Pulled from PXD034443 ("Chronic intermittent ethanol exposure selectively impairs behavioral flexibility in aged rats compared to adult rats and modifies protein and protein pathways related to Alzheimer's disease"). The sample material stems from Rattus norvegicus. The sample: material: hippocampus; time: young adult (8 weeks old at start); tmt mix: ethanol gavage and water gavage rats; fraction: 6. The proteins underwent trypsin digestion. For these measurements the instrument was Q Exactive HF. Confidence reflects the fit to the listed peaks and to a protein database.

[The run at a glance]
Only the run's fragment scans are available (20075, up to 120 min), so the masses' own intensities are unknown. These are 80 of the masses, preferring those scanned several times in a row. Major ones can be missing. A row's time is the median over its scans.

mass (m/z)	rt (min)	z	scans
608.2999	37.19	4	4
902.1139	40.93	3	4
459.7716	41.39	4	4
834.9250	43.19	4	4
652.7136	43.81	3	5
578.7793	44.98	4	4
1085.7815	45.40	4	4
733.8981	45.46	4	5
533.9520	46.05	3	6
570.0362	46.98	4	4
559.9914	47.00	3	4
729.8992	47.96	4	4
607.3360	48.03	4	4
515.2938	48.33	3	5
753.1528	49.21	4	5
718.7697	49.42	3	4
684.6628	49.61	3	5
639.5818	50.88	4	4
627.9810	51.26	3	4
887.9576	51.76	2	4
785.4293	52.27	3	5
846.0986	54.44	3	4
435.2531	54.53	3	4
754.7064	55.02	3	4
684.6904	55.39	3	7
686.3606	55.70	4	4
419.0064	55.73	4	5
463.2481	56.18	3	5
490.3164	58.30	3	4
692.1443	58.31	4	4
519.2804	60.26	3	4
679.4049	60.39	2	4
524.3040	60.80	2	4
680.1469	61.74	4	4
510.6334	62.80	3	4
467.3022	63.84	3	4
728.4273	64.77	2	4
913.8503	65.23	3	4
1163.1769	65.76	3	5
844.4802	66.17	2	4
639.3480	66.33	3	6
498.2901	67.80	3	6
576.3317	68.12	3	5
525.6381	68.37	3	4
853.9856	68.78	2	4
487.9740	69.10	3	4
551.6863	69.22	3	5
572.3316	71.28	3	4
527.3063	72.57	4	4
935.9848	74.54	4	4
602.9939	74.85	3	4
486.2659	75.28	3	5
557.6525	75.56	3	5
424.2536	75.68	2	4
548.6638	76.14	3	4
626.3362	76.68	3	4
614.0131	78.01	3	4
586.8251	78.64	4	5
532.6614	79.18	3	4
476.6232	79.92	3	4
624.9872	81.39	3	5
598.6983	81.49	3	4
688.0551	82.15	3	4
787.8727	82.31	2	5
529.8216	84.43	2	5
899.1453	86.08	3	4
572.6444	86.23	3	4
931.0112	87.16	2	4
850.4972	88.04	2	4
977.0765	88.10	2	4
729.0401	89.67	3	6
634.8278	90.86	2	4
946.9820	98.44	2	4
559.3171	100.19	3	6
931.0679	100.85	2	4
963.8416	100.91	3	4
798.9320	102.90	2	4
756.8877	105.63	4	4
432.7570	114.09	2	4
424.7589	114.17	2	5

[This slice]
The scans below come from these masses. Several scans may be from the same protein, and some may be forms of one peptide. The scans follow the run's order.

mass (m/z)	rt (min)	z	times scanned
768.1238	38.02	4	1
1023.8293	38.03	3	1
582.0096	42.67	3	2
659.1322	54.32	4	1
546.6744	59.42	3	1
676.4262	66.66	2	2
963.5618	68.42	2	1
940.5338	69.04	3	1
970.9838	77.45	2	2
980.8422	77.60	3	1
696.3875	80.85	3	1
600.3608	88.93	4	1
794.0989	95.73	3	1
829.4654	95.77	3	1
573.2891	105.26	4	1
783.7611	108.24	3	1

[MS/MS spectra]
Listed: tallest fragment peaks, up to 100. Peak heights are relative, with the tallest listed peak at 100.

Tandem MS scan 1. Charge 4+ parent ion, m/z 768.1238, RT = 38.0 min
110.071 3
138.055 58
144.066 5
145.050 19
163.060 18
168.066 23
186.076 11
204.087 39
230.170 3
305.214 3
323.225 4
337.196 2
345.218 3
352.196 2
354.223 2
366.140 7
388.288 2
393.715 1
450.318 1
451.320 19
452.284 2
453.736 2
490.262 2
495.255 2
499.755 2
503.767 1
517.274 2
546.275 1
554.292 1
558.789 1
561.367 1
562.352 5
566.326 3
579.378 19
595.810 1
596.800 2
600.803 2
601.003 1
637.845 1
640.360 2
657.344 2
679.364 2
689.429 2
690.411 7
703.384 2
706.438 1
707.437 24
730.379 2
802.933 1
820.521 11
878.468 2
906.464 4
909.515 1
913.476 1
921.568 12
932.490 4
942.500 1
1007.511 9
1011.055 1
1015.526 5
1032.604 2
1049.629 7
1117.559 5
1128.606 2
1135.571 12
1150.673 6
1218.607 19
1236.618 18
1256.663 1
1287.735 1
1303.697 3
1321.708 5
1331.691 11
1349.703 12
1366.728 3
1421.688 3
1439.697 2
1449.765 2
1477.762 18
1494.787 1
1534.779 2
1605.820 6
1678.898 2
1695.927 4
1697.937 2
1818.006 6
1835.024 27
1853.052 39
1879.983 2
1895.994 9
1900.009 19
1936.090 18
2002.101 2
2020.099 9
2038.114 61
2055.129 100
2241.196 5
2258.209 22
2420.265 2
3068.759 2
Proposed sequence: unassigned

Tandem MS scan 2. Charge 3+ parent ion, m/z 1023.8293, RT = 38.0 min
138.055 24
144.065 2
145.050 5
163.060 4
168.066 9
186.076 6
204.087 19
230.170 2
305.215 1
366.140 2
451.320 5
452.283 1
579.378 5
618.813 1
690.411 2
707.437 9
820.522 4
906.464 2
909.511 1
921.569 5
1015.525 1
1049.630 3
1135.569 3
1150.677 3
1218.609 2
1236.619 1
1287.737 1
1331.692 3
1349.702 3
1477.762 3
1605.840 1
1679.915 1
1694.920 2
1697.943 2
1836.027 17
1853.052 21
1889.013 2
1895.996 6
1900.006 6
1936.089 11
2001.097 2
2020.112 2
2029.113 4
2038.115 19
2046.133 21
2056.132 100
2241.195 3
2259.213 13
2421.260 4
Proposed sequence: [TMTpro]-FN[Glycan:HexNAc2Hex5]HTQTIQQK[TMTpro] (highly likely)
From: Neuronal cell adhesion molecule (Nrcam, P97686)
Peak annotations:
m/z 2056.132: Y1
m/z 138.055: ox HexNAc fragment
m/z 1853.052: Y0
m/z 204.087: ox HexNAc
m/z 2259.213: Y2
m/z 707.437: y3
m/z 168.066: ox HexNAc-2H2O
m/z 186.076: ox HexNAc-H2O
m/z 451.320: y1
m/z 579.378: y2
m/z 921.569: y5
m/z 2421.260: Y3
m/z 820.522: y4
m/z 1150.677: y7
m/z 1049.630: y6
m/z 366.140: ox HexHexNAc
m/z 144.065: ox HexNAc fragment
m/z 690.411: y3-NH3
m/z 452.283: b1
m/z 1287.737: y8
m/z 305.215: tag ion
m/z 1015.525: b6-H2O

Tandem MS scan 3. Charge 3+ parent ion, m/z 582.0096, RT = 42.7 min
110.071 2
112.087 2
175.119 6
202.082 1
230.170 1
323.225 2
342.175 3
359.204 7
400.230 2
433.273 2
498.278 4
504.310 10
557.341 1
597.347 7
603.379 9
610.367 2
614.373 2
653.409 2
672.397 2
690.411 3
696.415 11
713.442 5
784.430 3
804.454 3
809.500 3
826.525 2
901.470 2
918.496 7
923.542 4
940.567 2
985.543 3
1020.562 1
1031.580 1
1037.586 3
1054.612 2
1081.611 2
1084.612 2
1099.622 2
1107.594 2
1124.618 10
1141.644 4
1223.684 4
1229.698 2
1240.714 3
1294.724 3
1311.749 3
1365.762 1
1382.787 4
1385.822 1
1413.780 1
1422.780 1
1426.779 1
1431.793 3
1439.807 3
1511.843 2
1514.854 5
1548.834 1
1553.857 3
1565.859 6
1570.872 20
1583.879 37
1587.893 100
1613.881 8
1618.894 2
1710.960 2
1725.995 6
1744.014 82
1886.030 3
Proposed sequence: [TMTpro]-GAAVSNNIVVRPSR (almost certain)
From: Neuronal cell adhesion molecule (Nrcam, P97686)
Peak annotations:
m/z 1744.014: precursor
m/z 696.415: y6-NH3
m/z 504.310: b3
m/z 1124.618: y10-NH3
m/z 603.379: b4
m/z 918.496: b7
m/z 359.204: y3
m/z 597.347: y5-NH3
m/z 175.119: y1
m/z 713.442: y6
m/z 1141.644: y10
m/z 1223.684: y11-NH3
m/z 923.542: y8-NH3
m/z 1382.787: y13
m/z 498.278: y4-NH3
m/z 690.411: b5
m/z 804.454: b6
m/z 1240.714: y11
m/z 1037.586: y9-NH3
m/z 1311.749: y12
m/z 809.500: y7-NH3
m/z 342.175: y3-NH3
m/z 1294.724: y12-NH3
m/z 672.397: b5-H2O
m/z 826.525: y7
m/z 433.273: b2
m/z 1054.612: y9
m/z 901.470: b7-NH3
m/z 940.567: y8
m/z 112.087: immonium R-NH3
m/z 614.373: y5
m/z 1031.580: b8
m/z 1385.822: b11
m/z 1365.762: y13-NH3

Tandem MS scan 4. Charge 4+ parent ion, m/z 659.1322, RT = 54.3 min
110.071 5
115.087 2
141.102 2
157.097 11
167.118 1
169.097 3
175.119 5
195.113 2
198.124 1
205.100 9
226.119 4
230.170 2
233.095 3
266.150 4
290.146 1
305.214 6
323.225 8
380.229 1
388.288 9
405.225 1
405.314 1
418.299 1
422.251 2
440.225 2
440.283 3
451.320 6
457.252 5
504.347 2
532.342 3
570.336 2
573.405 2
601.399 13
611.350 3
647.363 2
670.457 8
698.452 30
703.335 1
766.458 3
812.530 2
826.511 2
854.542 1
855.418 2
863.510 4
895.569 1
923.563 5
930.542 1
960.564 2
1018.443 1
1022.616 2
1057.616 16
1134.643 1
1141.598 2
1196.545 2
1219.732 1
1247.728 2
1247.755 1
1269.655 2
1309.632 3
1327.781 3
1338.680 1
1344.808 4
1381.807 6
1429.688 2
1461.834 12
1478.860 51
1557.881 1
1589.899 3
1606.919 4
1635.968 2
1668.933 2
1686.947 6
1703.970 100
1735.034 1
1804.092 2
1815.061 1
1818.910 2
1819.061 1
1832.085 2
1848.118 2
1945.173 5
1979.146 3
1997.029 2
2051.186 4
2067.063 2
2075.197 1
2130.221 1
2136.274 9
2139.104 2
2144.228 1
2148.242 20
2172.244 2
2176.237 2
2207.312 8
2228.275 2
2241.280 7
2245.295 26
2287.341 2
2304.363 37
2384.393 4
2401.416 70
Proposed sequence: TMPPAK[TMTpro]PQPPARPPPPVLPANR (almost certain)
From: Programmed cell death 6-interacting protein (Pdcd6ip, Q9QZA2)
Peak annotations:
m/z 1703.970: y16
m/z 2401.416: y20
m/z 1478.860: y14
m/z 2304.363: y19
m/z 698.452: int. PPAK[TMTpro]
m/z 1057.616: y10
m/z 601.399: int. PAK[TMTpro]
m/z 1461.834: y14-NH3
m/z 205.100: a2
m/z 2136.274: y17
m/z 2207.312: y18
m/z 1381.807: y13
m/z 305.214: tag ion
m/z 1686.947: y16-NH3
m/z 923.563: int. PPAK[TMTpro]PQ
m/z 457.252: y4
m/z 175.119: y1
m/z 266.150: int. PPA
m/z 226.119: int. PQ
m/z 1606.919: y15
m/z 863.510: y8
m/z 2384.393: y20-NH3
m/z 766.458: y7
m/z 1589.899: y15-NH3
m/z 169.097: int. PA
m/z 233.095: b2
m/z 440.225: y4-NH3
m/z 422.251: int. PPAR
m/z 141.102: int. PA-CO
m/z 195.113: int. PP
m/z 826.511: int. PAK[TMTpro]PQ
m/z 504.347: int. AK[TMTpro]
m/z 647.363: int. PQPPAR
m/z 960.564: y9
m/z 2287.341: y19-NH3
m/z 570.336: y5
m/z 198.124: int. PQ-CO
m/z 930.542: b6
m/z 167.118: int. PP-CO

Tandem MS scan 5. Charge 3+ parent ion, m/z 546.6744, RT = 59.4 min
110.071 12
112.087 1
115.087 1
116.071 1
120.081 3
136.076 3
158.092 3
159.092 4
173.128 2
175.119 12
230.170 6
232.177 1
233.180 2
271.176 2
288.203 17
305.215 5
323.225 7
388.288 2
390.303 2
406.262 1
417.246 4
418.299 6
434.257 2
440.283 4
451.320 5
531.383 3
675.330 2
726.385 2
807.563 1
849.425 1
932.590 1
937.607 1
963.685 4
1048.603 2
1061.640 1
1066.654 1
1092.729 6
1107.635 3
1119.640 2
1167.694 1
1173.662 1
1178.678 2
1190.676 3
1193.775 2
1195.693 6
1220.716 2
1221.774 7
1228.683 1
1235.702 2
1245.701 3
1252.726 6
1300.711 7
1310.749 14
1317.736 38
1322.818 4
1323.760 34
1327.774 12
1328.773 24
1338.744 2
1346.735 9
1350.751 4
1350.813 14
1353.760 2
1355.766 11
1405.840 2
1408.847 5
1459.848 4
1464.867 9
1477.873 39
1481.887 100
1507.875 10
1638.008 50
Proposed sequence: [TMTpro]-LLK[TMTpro]EEELR (almost certain)
From: Ccdc186 (Ccdc186, A0ABZ3NNW6)
Peak annotations:
m/z 1638.008: precursor
m/z 288.203: y2
m/z 1350.813: b6
m/z 175.119: y1
m/z 1221.774: b5
m/z 1092.729: b4
m/z 418.299: b1
m/z 305.215: tag ion
m/z 963.685: b3
m/z 417.246: y3
m/z 1322.818: a6
m/z 158.092: y1-NH3
m/z 1107.635: y6
m/z 531.383: b2
m/z 271.176: y2-NH3
m/z 675.330: y5
m/z 390.303: a1
m/z 1220.716: y7
m/z 1193.775: a5
m/z 112.087: immonium R-NH3

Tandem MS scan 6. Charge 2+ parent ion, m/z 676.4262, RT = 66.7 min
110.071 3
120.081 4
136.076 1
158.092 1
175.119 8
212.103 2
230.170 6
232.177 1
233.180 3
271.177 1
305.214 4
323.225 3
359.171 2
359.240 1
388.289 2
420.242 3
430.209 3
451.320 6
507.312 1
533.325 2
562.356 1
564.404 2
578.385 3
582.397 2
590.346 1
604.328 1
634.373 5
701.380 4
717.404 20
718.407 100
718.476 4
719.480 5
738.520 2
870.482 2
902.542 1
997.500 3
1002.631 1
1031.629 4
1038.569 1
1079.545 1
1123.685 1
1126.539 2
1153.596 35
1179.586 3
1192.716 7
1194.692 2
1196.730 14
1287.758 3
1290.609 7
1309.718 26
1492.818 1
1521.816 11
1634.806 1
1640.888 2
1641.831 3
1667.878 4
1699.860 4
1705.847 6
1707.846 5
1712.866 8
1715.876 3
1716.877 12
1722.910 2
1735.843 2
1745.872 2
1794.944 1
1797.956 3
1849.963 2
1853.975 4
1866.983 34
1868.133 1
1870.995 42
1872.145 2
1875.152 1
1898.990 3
Proposed sequence: [TMTpro]-DLTPGLK[TMTpro] (highly likely)
From: Potassium voltage-gated channel subfamily KQT member 2 (Kcnq2, O88943) (or a close relative)
Peak annotations:
m/z 451.320: y1
m/z 634.373: b3
m/z 305.214: tag ion
m/z 718.476: y4
m/z 420.242: b1
m/z 533.325: b2
m/z 564.404: y2

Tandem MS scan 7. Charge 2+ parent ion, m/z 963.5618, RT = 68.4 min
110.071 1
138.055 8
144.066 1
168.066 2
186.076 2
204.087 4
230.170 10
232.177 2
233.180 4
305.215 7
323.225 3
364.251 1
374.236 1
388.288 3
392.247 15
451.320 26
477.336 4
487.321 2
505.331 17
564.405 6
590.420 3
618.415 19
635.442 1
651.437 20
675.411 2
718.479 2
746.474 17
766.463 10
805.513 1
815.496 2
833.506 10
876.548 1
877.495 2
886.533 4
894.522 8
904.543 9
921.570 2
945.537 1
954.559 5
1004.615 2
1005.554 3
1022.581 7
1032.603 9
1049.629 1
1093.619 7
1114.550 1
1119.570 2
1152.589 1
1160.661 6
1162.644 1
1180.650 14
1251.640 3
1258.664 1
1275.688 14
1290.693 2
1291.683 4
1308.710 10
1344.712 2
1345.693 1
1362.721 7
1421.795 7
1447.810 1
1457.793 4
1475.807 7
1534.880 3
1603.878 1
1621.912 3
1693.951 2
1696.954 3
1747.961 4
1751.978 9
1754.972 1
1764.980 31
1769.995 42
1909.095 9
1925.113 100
Proposed sequence: [TMTpro]-SIIQSAQQDSIK[TMTpro] (almost certain)
From: Stalled ribosome sensor GCN1 (Gcn1, F1LRI5)
Peak annotations:
m/z 451.320: y1
m/z 651.437: y3
m/z 618.415: b3
m/z 746.474: b4
m/z 505.331: b2
m/z 392.247: b1
m/z 1275.688: b9
m/z 1180.650: y8
m/z 1308.710: y9
m/z 833.506: b5
m/z 766.463: y4
m/z 1032.603: b7
m/z 904.543: b6
m/z 894.522: y5
m/z 1022.581: y6
m/z 1362.721: b10
m/z 1421.795: y10
m/z 305.215: tag ion
m/z 1475.807: b11
m/z 1093.619: y7
m/z 564.405: y2
m/z 1160.661: b8
m/z 954.559: precursor-H2O(2+)
m/z 477.336: a2
m/z 1291.683: y9-NH3
m/z 886.533: b6-H2O
m/z 1457.793: b11-H2O
m/z 590.420: a3
m/z 1005.554: y6-NH3
m/z 1534.880: y11
m/z 877.495: y5-NH3
m/z 487.321: b2-H2O
m/z 718.479: a4
m/z 815.496: b5-H2O
m/z 1344.712: b10-H2O
m/z 1290.693: y9-H2O
m/z 1447.810: a11
m/z 805.513: a5
m/z 1258.664: b9-NH3
m/z 364.251: a1
m/z 876.548: a6
m/z 1162.644: y8-H2O
m/z 1345.693: b10-NH3

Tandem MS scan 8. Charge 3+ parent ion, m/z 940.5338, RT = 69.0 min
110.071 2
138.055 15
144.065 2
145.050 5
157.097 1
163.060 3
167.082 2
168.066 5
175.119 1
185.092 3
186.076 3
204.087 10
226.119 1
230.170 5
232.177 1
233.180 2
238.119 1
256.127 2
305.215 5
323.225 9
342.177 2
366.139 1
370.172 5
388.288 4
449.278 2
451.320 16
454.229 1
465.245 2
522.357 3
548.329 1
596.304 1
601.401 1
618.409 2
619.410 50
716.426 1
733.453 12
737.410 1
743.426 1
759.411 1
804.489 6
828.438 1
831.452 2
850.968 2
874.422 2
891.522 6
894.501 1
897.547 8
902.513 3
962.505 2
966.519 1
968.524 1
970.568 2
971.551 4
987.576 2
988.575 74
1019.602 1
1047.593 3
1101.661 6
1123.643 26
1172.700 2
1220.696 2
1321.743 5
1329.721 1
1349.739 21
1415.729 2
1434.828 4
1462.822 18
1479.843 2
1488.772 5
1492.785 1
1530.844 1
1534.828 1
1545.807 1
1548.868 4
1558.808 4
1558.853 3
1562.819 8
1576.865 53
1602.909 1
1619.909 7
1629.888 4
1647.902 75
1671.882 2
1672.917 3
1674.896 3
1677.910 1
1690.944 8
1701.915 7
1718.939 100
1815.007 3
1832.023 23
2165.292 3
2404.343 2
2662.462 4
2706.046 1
Proposed sequence: [TMTpro]-C[Carbamidomethyl]K[TMTpro]PEPELNAAIPSANPAK[TMTpro] (almost certain)
From: Programmed cell death 6-interacting protein (Pdcd6ip, Q9QZA2)
Peak annotations:
m/z 1718.939: b10
m/z 1647.902: b9
m/z 988.575: y7
m/z 1576.865: b8
m/z 619.410: y3
m/z 1123.643: b4
m/z 1832.023: b11
m/z 1349.739: b6
m/z 1462.822: b7
m/z 451.320: y1
m/z 733.453: y4
m/z 897.547: b2
m/z 1690.944: a10
m/z 1701.915: b10-NH3
m/z 1619.909: a9
m/z 1101.661: y8
m/z 804.489: y5
m/z 891.522: y6
m/z 370.172: int. PSAN
m/z 305.215: tag ion
m/z 1321.743: a6
m/z 1548.868: a8
m/z 1629.888: b9-H2O
m/z 1434.828: a7
m/z 971.551: y7-NH3
m/z 522.357: y2
m/z 1558.853: b8-H2O
m/z 185.092: int. PS
m/z 1815.007: b11-NH3
m/z 449.278: b2(2+)
m/z 1172.700: y9
m/z 465.245: b1
m/z 970.568: y7-H2O
m/z 850.968: b10-H2O(2+)
m/z 167.082: int. PS-H2O
m/z 1220.696: b5
m/z 601.401: y3-H2O
m/z 716.426: y4-NH3
m/z 454.229: int. PELN
m/z 157.097: int. PS-CO
m/z 596.304: int. PELNAA

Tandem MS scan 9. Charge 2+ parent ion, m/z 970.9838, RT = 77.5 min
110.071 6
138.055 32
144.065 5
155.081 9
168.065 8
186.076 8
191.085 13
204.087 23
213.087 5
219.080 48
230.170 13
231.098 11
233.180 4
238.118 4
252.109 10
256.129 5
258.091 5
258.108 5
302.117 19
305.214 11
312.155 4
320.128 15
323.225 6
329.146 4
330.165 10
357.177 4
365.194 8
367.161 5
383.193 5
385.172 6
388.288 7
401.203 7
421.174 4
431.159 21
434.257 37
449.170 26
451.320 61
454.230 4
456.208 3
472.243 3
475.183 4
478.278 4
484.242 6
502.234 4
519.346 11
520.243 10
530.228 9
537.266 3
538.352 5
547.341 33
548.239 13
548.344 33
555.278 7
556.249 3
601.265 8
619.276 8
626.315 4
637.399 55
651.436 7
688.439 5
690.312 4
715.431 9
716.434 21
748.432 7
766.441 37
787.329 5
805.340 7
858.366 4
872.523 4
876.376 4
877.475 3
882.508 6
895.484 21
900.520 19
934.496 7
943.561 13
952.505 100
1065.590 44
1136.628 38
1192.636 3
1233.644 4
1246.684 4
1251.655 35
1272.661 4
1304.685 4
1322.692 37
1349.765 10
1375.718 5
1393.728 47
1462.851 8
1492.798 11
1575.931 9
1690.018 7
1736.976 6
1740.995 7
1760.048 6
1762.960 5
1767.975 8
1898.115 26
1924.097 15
Proposed sequence: M[Oxidation]ATEVAADALGEEWK[TMTpro] (almost certain)
From: Small ribosomal subunit protein eS6 (Rps6, P62755)
Peak annotations:
m/z 952.505: y5
m/z 451.320: y1
m/z 637.399: y2
m/z 219.080: b2
m/z 1393.728: y10
m/z 1065.590: y6
m/z 1136.628: y7
m/z 766.441: y3
m/z 1322.692: y9
m/z 1251.655: y8
m/z 449.170: b4
m/z 895.484: y4
m/z 431.159: b4-H2O
m/z 302.117: b3-H2O
m/z 320.128: b3
m/z 191.085: a2
m/z 548.239: b5
m/z 1492.798: y11
m/z 305.214: tag ion
m/z 231.098: int. TE
m/z 330.165: int. TEV
m/z 520.243: a5
m/z 155.081: b2-CH4SO
m/z 530.228: b5-H2O
m/z 601.265: b6-H2O
m/z 619.276: b6
m/z 934.496: y5-H2O
m/z 401.203: int. ATEV
m/z 805.340: b8
m/z 555.278: b6-CH4SO
m/z 748.432: y3-H2O
m/z 385.172: b4-CH4SO
m/z 484.242: b5-CH4SO
m/z 1375.718: y10-H2O
m/z 213.087: int. TE-H2O
m/z 256.129: b3-CH4SO
m/z 258.108: int. AAD
m/z 787.329: b8-H2O
m/z 858.366: b9-H2O
m/z 876.376: b9
m/z 690.312: b7
m/z 312.155: int. TEV-H2O
m/z 1304.685: y9-H2O
m/z 421.174: a4
m/z 329.146: int. AADA
m/z 357.177: int. VAAD
m/z 1233.644: y8-H2O
m/z 626.315: b7-CH4SO
m/z 877.475: y4-H2O

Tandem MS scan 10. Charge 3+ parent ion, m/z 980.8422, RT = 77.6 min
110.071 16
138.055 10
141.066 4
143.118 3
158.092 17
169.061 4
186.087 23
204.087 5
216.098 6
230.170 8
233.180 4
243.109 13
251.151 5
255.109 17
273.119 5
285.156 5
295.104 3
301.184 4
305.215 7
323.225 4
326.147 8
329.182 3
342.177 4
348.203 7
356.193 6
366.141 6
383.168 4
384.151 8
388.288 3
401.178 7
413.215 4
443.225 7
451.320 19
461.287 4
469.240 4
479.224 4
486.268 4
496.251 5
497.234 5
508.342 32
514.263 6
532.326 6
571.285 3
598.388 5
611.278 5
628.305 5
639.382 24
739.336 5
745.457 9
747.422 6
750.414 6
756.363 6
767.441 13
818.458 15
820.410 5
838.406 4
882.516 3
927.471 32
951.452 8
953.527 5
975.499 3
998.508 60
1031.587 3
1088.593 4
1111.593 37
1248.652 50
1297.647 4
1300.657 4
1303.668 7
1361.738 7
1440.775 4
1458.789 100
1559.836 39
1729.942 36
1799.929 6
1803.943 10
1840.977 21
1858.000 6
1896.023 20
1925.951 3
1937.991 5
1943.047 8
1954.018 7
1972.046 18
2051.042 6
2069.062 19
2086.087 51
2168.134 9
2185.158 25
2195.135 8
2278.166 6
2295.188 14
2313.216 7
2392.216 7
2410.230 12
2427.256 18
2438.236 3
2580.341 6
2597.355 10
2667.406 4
Proposed sequence: NASAGLNQVNNQGLTPLHLAC[Carbamidomethyl]QMGK[TMTpro] (almost certain)
From: Isoform Short of 85/88 kDa calcium-independent phospholipase A2 (Pla2g6, P97570-2) (or a close relative)
Peak annotations:
m/z 1458.789: y10
m/z 998.508: y6
m/z 2086.087: y16
m/z 1248.652: y8
m/z 1559.836: y11
m/z 1111.593: y7
m/z 1729.942: y13
m/z 508.342: y2
m/z 927.471: y5
m/z 2185.158: y17
m/z 639.382: y3
m/z 186.087: b2
m/z 1840.977: y14-NH3
m/z 451.320: y1
m/z 2069.062: y16-NH3
m/z 2427.256: y19
m/z 1972.046: y15
m/z 255.109: b3-H2O
m/z 158.092: a2
m/z 110.071: immonium H
m/z 2295.188: y18-H2O
m/z 243.109: int. NQ
m/z 767.441: y4
m/z 2410.230: y19-NH3
m/z 2597.355: y21
m/z 2168.134: y17-NH3
m/z 326.147: b4-H2O
m/z 384.151: b5-NH3
m/z 2313.216: y18
m/z 401.178: b5
m/z 1954.018: y15-H2O
m/z 1361.738: y9
m/z 305.215: tag ion
m/z 348.203: int. PLH
m/z 756.363: b8
m/z 1858.000: y14
m/z 532.326: int. PLHLA
m/z 514.263: b6
m/z 356.193: int. LNQ
m/z 750.414: y4-NH3
m/z 216.098: int. SAG
m/z 2580.341: y21-NH3
m/z 628.305: b7
m/z 496.251: b6-H2O
m/z 273.119: b3
m/z 285.156: int. GLN
m/z 739.336: b8-NH3
m/z 611.278: b7-NH3
m/z 251.151: int. LH
m/z 497.234: b6-NH3
m/z 486.268: a6
m/z 342.177: int. NQV
m/z 461.287: int. PLHL
m/z 413.215: int. GLNQ
m/z 169.061: b2-NH3
m/z 838.406: b9-NH3
m/z 383.168: b5-H2O
m/z 329.182: int. SAGL

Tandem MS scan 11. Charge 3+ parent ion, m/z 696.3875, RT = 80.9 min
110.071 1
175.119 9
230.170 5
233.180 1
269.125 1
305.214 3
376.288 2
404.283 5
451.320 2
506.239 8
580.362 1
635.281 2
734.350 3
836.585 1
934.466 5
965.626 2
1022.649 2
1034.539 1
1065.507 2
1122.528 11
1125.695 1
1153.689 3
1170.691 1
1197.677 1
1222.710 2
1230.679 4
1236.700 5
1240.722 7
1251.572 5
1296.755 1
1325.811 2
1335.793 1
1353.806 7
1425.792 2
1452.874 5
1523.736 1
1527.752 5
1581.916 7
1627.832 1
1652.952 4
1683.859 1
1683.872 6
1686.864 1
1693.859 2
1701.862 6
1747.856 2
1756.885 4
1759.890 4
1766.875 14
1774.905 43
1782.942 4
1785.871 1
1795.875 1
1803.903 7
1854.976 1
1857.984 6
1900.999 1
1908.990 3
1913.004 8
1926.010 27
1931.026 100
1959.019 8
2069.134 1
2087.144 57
Proposed sequence: [TMTpro]-VK[TMTpro]EGMSIVEAMER (almost certain)
From: Peptidyl-prolyl cis-trans isomerase A (Ppia, P10111)
Peak annotations:
m/z 2087.144: precursor
m/z 1122.528: y10
m/z 175.119: y1
m/z 506.239: y4
m/z 1581.916: b9
m/z 1353.806: b7
m/z 1240.722: b6
m/z 1683.872: y12
m/z 1251.572: y11
m/z 1452.874: b8
m/z 934.466: y8
m/z 404.283: b1
m/z 1652.952: b10
m/z 734.350: y6
m/z 305.214: tag ion
m/z 1153.689: b5
m/z 1222.710: b6-H2O
m/z 635.281: y5
m/z 376.288: a1
m/z 1022.649: b4
m/z 965.626: b3
m/z 1325.811: a7
m/z 1065.507: y9
m/z 1125.695: a5
m/z 1335.793: b7-H2O
m/z 836.585: b2

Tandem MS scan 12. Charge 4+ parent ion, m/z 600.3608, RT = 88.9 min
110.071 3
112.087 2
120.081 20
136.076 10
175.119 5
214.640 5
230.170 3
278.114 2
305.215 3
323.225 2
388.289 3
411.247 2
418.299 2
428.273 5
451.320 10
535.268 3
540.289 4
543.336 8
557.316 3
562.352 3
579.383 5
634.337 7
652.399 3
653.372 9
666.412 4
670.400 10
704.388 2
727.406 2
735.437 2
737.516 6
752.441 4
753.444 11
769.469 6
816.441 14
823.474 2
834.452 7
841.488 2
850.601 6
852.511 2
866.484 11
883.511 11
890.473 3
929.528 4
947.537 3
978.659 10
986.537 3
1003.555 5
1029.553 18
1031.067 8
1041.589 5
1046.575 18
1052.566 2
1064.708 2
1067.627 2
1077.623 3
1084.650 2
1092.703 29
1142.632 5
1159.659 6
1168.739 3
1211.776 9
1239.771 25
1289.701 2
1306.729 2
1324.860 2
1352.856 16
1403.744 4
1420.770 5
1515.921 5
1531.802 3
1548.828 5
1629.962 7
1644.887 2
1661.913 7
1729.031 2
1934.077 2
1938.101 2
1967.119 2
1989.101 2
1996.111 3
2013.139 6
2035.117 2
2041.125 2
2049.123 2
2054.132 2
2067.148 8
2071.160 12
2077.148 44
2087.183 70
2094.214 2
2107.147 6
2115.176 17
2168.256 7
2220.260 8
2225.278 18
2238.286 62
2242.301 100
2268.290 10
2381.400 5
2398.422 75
Proposed sequence: [TMTpro]-K[TMTpro]LQNFLYNVLERPR (almost certain)
From: Potassium voltage-gated channel subfamily KQT member 2 (Kcnq2, O88943)
Peak annotations:
m/z 2398.422: precursor
m/z 1092.703: b4
m/z 1239.771: b5
m/z 120.081: immonium F
m/z 1029.553: y8-NH3
m/z 1046.575: y8
m/z 1352.856: b6
m/z 866.484: y7-NH3
m/z 883.511: y7
m/z 978.659: b3
m/z 670.400: y5
m/z 136.076: immonium Y
m/z 653.372: y5-NH3
m/z 1211.776: a5
m/z 1661.913: y13
m/z 1629.962: b8
m/z 850.601: b2
m/z 737.516: b1
m/z 1159.659: y9
m/z 769.469: y6
m/z 1420.770: y11
m/z 1548.828: y12
m/z 1142.632: y9-NH3
m/z 214.640: y3(2+)
m/z 1515.921: b7
m/z 175.119: y1
m/z 428.273: y3
m/z 1403.744: y11-NH3
m/z 752.441: y6-NH3
m/z 540.289: y4-NH3
m/z 1531.802: y12-NH3
m/z 305.215: tag ion
m/z 557.316: y4
m/z 1289.701: y10-NH3
m/z 1324.860: a6
m/z 1644.887: y13-NH3
m/z 1306.729: y10
m/z 112.087: immonium R-NH3
m/z 1729.031: b9
m/z 1064.708: a4
m/z 411.247: y3-NH3

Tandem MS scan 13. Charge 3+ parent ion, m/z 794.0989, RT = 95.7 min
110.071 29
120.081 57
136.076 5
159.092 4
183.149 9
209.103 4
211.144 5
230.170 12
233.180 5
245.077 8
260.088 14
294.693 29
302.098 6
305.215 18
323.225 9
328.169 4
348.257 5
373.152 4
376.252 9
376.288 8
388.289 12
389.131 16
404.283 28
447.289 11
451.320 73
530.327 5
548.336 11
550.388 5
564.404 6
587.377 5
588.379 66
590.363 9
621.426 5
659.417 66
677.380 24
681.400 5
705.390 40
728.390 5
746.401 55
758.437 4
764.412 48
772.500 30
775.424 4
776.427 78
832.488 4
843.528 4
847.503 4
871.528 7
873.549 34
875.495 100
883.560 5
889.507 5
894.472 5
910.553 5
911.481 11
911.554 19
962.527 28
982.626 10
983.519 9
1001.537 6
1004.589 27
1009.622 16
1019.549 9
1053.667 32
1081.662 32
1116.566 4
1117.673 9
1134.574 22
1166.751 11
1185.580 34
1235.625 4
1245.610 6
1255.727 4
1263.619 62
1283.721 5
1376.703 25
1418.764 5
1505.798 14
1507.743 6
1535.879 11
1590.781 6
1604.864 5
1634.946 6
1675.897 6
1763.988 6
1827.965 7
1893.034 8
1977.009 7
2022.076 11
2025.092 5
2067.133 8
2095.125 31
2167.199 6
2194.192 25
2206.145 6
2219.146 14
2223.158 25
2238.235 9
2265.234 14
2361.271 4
Proposed sequence: [TMTpro]-VWDAVSGDELMTLAHK[TMTpro] (almost certain)
From: Serine-threonine kinase receptor-associated protein (Strap, Q5XIG8)
Peak annotations:
m/z 875.495: b5
m/z 776.427: b4
m/z 451.320: y1
m/z 588.379: y2
m/z 659.417: y3
m/z 1263.619: b9
m/z 705.390: b3
m/z 873.549: y5
m/z 772.500: y4
m/z 110.071: immonium H
m/z 294.693: y2(2+)
m/z 962.527: b6
m/z 404.283: b1
m/z 1004.589: y6
m/z 1376.703: b10
m/z 1134.574: b8
m/z 305.215: tag ion
m/z 389.131: int. SGDE
m/z 1505.798: y11
m/z 260.088: int. SGD
m/z 1117.673: y7
m/z 590.363: b2
m/z 1019.549: b7
m/z 376.288: a1
m/z 245.077: int. DE
m/z 1977.009: y15
m/z 1590.781: b12-H2O
m/z 1675.897: y13
m/z 1507.743: b11
m/z 1001.537: b7-H2O
m/z 302.098: int. GDE
m/z 1245.610: b9-H2O
m/z 1418.764: y10
m/z 1604.864: y12
m/z 1235.625: a9
m/z 847.503: a5
m/z 1116.566: b8-H2O
m/z 209.103: int. AH
m/z 159.092: immonium W
m/z 373.152: int. WDA

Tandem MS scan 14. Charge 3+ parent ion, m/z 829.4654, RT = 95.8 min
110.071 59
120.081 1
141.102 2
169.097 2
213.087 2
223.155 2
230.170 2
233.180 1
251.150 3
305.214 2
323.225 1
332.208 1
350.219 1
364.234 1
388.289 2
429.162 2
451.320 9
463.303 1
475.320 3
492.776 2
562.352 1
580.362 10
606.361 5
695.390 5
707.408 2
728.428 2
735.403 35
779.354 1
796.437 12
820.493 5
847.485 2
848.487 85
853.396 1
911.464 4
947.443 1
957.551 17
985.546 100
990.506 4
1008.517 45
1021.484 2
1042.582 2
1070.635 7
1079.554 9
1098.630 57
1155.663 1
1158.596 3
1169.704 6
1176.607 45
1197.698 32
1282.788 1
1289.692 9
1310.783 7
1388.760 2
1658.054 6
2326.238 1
Proposed sequence: [TMTpro]-GLMELHLVLPAPDTDEK[TMTpro] (almost certain)
From: Stalled ribosome sensor GCN1 (Gcn1, F1LRI5)
Peak annotations:
m/z 985.546: b6
m/z 848.487: b5
m/z 110.071: immonium H
m/z 1098.630: b7
m/z 1008.517: y6
m/z 1176.607: y8
m/z 735.403: b4
m/z 1197.698: b8
m/z 957.551: a6
m/z 796.437: y4
m/z 580.362: y2
m/z 1289.692: y9
m/z 451.320: y1
m/z 1079.554: y7
m/z 1310.783: b9
m/z 1070.635: a7
m/z 1169.704: a8
m/z 695.390: y3
m/z 820.493: a5
m/z 606.361: b3
m/z 990.506: y6-H2O
m/z 911.464: y5
m/z 251.150: int. LH
m/z 1158.596: y8-H2O
m/z 475.320: b2
m/z 1388.760: y10
m/z 169.097: int. PA
m/z 305.214: tag ion
m/z 141.102: int. PA-CO
m/z 213.087: int. PD
m/z 223.155: int. LH-CO
m/z 707.408: a4
m/z 429.162: int. PDTD
m/z 350.219: int. HLV
m/z 364.234: int. LHL
m/z 562.352: y2-H2O
m/z 463.303: int. LHLV
m/z 1282.788: a9

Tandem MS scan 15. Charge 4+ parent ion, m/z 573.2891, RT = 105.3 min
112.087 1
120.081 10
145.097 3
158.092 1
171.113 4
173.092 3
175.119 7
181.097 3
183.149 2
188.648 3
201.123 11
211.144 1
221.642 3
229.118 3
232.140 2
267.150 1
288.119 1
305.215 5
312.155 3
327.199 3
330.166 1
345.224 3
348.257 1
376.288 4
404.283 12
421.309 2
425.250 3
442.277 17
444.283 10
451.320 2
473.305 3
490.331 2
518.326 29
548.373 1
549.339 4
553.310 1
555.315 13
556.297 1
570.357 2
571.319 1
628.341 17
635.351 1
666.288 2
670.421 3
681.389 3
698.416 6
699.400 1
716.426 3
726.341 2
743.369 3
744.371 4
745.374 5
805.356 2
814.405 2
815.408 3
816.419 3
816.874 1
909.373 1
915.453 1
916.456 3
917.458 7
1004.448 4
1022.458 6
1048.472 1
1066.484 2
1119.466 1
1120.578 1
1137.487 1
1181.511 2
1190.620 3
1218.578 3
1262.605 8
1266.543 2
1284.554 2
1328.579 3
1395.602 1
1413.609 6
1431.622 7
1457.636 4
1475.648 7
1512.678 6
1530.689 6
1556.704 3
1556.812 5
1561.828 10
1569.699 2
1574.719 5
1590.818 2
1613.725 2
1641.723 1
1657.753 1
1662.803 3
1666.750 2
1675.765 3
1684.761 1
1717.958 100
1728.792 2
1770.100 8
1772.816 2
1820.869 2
Proposed sequence: [TMTpro]-VNPTVFFDITADGEPLGR + a calcium ion in place of two protons (+37.947 Da) (site open) (highly likely)
From: Peptidyl-prolyl cis-trans isomerase A (Ppia, P10111)
Peak annotations:
m/z 518.326: b2
m/z 442.277: y4
m/z 628.341: y6
m/z 404.283: b1
m/z 120.081: immonium F
m/z 1262.605: b8
m/z 1475.648: y13
m/z 175.119: y1
m/z 698.416: b4-H2O
m/z 1574.719: y14
m/z 305.215: tag ion
m/z 1457.636: y13-H2O
m/z 376.288: a1
m/z 743.369: y7
m/z 716.426: b4
m/z 221.642: y4(2+)
m/z 1556.704: y14-H2O
m/z 425.250: y4-NH3
m/z 1662.803: b12
m/z 1328.579: y12
m/z 1675.765: y15
m/z 345.224: y3
m/z 232.140: y2
m/z 726.341: y7-NH3
m/z 490.331: a2
m/z 1181.511: y11
m/z 814.405: y8
m/z 1772.816: y16
m/z 915.453: y9
m/z 553.310: y5-H2O
m/z 571.319: y5
m/z 158.092: y1-NH3
m/z 1657.753: y15-H2O
m/z 699.400: b4-NH3
m/z 112.087: immonium R-NH3
m/z 288.119: int. TAD

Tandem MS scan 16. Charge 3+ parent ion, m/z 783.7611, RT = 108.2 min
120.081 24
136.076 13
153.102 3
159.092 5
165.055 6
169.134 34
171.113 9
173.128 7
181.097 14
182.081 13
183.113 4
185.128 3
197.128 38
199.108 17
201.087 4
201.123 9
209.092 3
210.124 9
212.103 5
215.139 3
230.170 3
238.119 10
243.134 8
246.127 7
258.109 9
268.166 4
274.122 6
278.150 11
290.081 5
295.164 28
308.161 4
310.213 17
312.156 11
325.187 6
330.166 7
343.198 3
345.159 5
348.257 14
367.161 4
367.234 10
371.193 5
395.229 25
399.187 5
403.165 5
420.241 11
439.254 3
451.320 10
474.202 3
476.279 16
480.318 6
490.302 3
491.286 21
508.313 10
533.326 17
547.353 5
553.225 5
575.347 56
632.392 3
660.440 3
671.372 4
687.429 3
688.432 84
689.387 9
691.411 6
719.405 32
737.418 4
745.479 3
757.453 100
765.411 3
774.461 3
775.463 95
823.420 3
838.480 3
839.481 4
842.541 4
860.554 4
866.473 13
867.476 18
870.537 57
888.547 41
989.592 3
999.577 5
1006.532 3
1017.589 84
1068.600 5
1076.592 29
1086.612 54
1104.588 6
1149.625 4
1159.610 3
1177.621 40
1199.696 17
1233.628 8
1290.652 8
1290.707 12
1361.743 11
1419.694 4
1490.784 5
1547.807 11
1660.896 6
Proposed sequence: [TMTpro]-GNVLSLEC[Carbamidomethyl]IAEGLPTPVIY (almost certain)
From: Neuronal cell adhesion molecule (Nrcam, P97686)
Peak annotations:
m/z 757.453: b5-H2O
m/z 775.463: b5
m/z 688.432: b4
m/z 1017.589: b7
m/z 870.537: b6-H2O
m/z 575.347: b3
m/z 888.547: b6
m/z 1177.621: b8
m/z 197.128: int. PV
m/z 169.134: int. PV-CO
m/z 295.164: y2
m/z 395.229: int. PTPV
m/z 491.286: y4
m/z 310.213: int. PVI
m/z 199.108: int. PT
m/z 476.279: b2
m/z 181.097: int. PT-H2O
m/z 136.076: immonium Y
m/z 182.081: y1
m/z 1290.707: b9
m/z 1361.743: b10
m/z 1547.807: b12
m/z 312.156: int. SLE-H2O
m/z 508.313: int. PTPVI
m/z 201.123: int. LS
m/z 689.387: y6
m/z 258.109: int. AEG
m/z 171.113: int. GL
m/z 243.134: int. LE
m/z 246.127: int. C[Carbamidomethyl]I-CO
m/z 330.166: int. SLE
m/z 173.128: int. LS-CO
m/z 1660.896: b13
m/z 274.122: int. C[Carbamidomethyl]I
m/z 403.165: int. LEC[Carbamidomethyl]
m/z 999.577: b7-H2O
m/z 345.159: int. C[Carbamidomethyl]IA
m/z 547.353: a3
m/z 1490.784: b11
m/z 290.081: int. EC[Carbamidomethyl]
m/z 371.193: int. IAEG
m/z 1149.625: a8
m/z 183.113: int. LS-H2O
m/z 860.554: a6
m/z 201.087: int. AE
m/z 268.166: int. GLP
m/z 671.372: y6-H2O
m/z 1159.610: b8-H2O
m/z 989.592: a7
m/z 474.202: int. EC[Carbamidomethyl]IA
m/z 185.128: int. IA
m/z 660.440: a4
m/z 215.139: int. LE-CO

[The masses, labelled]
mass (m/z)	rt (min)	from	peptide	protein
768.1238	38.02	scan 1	unassigned	-
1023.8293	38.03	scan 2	[TMTpro]-FN[Glycan:HexNAc2Hex5]HTQTIQQK[TMTpro]	Nrcam
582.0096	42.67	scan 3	[TMTpro]-GAAVSNNIVVRPSR	Nrcam
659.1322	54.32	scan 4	TMPPAK[TMTpro]PQPPARPPPPVLPANR	Pdcd6ip
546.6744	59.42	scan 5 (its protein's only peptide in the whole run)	[TMTpro]-LLK[TMTpro]EEELR	Ccdc186 (rests on one peptide)
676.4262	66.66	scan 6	[TMTpro]-DLTPGLK[TMTpro]	Kcnq2 (or a close relative)
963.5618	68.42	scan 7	[TMTpro]-SIIQSAQQDSIK[TMTpro]	Gcn1
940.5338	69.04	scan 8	[TMTpro]-C[Carbamidomethyl]K[TMTpro]PEPELNAAIPSANPAK[TMTpro]	Pdcd6ip
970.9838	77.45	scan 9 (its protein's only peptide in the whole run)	M[Oxidation]ATEVAADALGEEWK[TMTpro]	Rps6 (rests on one peptide)
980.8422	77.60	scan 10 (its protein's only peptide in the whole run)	NASAGLNQVNNQGLTPLHLAC[Carbamidomethyl]QMGK[TMTpro]	Pla2g6 (or a close relative) (rests on one peptide)
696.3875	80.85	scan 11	[TMTpro]-VK[TMTpro]EGMSIVEAMER	Ppia
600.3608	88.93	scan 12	[TMTpro]-K[TMTpro]LQNFLYNVLERPR	Kcnq2
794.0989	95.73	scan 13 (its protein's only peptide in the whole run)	[TMTpro]-VWDAVSGDELMTLAHK[TMTpro]	Strap (rests on one peptide)
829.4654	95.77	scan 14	[TMTpro]-GLMELHLVLPAPDTDEK[TMTpro]	Gcn1
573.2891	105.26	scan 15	[TMTpro]-VNPTVFFDITADGEPLGR with a calcium ion in place of two protons (+37.947 Da) (unlocalised)	Ppia
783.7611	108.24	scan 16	[TMTpro]-GNVLSLEC[Carbamidomethyl]IAEGLPTPVIY	Nrcam

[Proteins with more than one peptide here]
- Scans 2, 3 and 16: 3 peptides of Neuronal cell adhesion molecule (Nrcam, P97686). These scans cover residues 130-143, 222-231 and 285-303 of its 1214 residues.
- Scans 4 and 8: 2 peptides of Programmed cell death 6-interacting protein (Pdcd6ip, Q9QZA2). These scans cover residues 529-546 and 750-771 of its 873 residues.
- Scans 6 and 12: 2 peptides of Potassium voltage-gated channel subfamily KQT member 2 (Kcnq2, O88943). These scans cover residues 76-89 and 514-520 of its 852 residues. 1 of the peptides could also come from a close relative.
- Scans 7 and 14: 2 peptides of Stalled ribosome sensor GCN1 (Gcn1, F1LRI5). These scans cover residues 777-788 and 1105-1121 of its 2671 residues.
- Scans 11 and 15: 2 peptides of Peptidyl-prolyl cis-trans isomerase A (Ppia, P10111). These scans cover residues 2-19 and 132-144 of its 164 residues.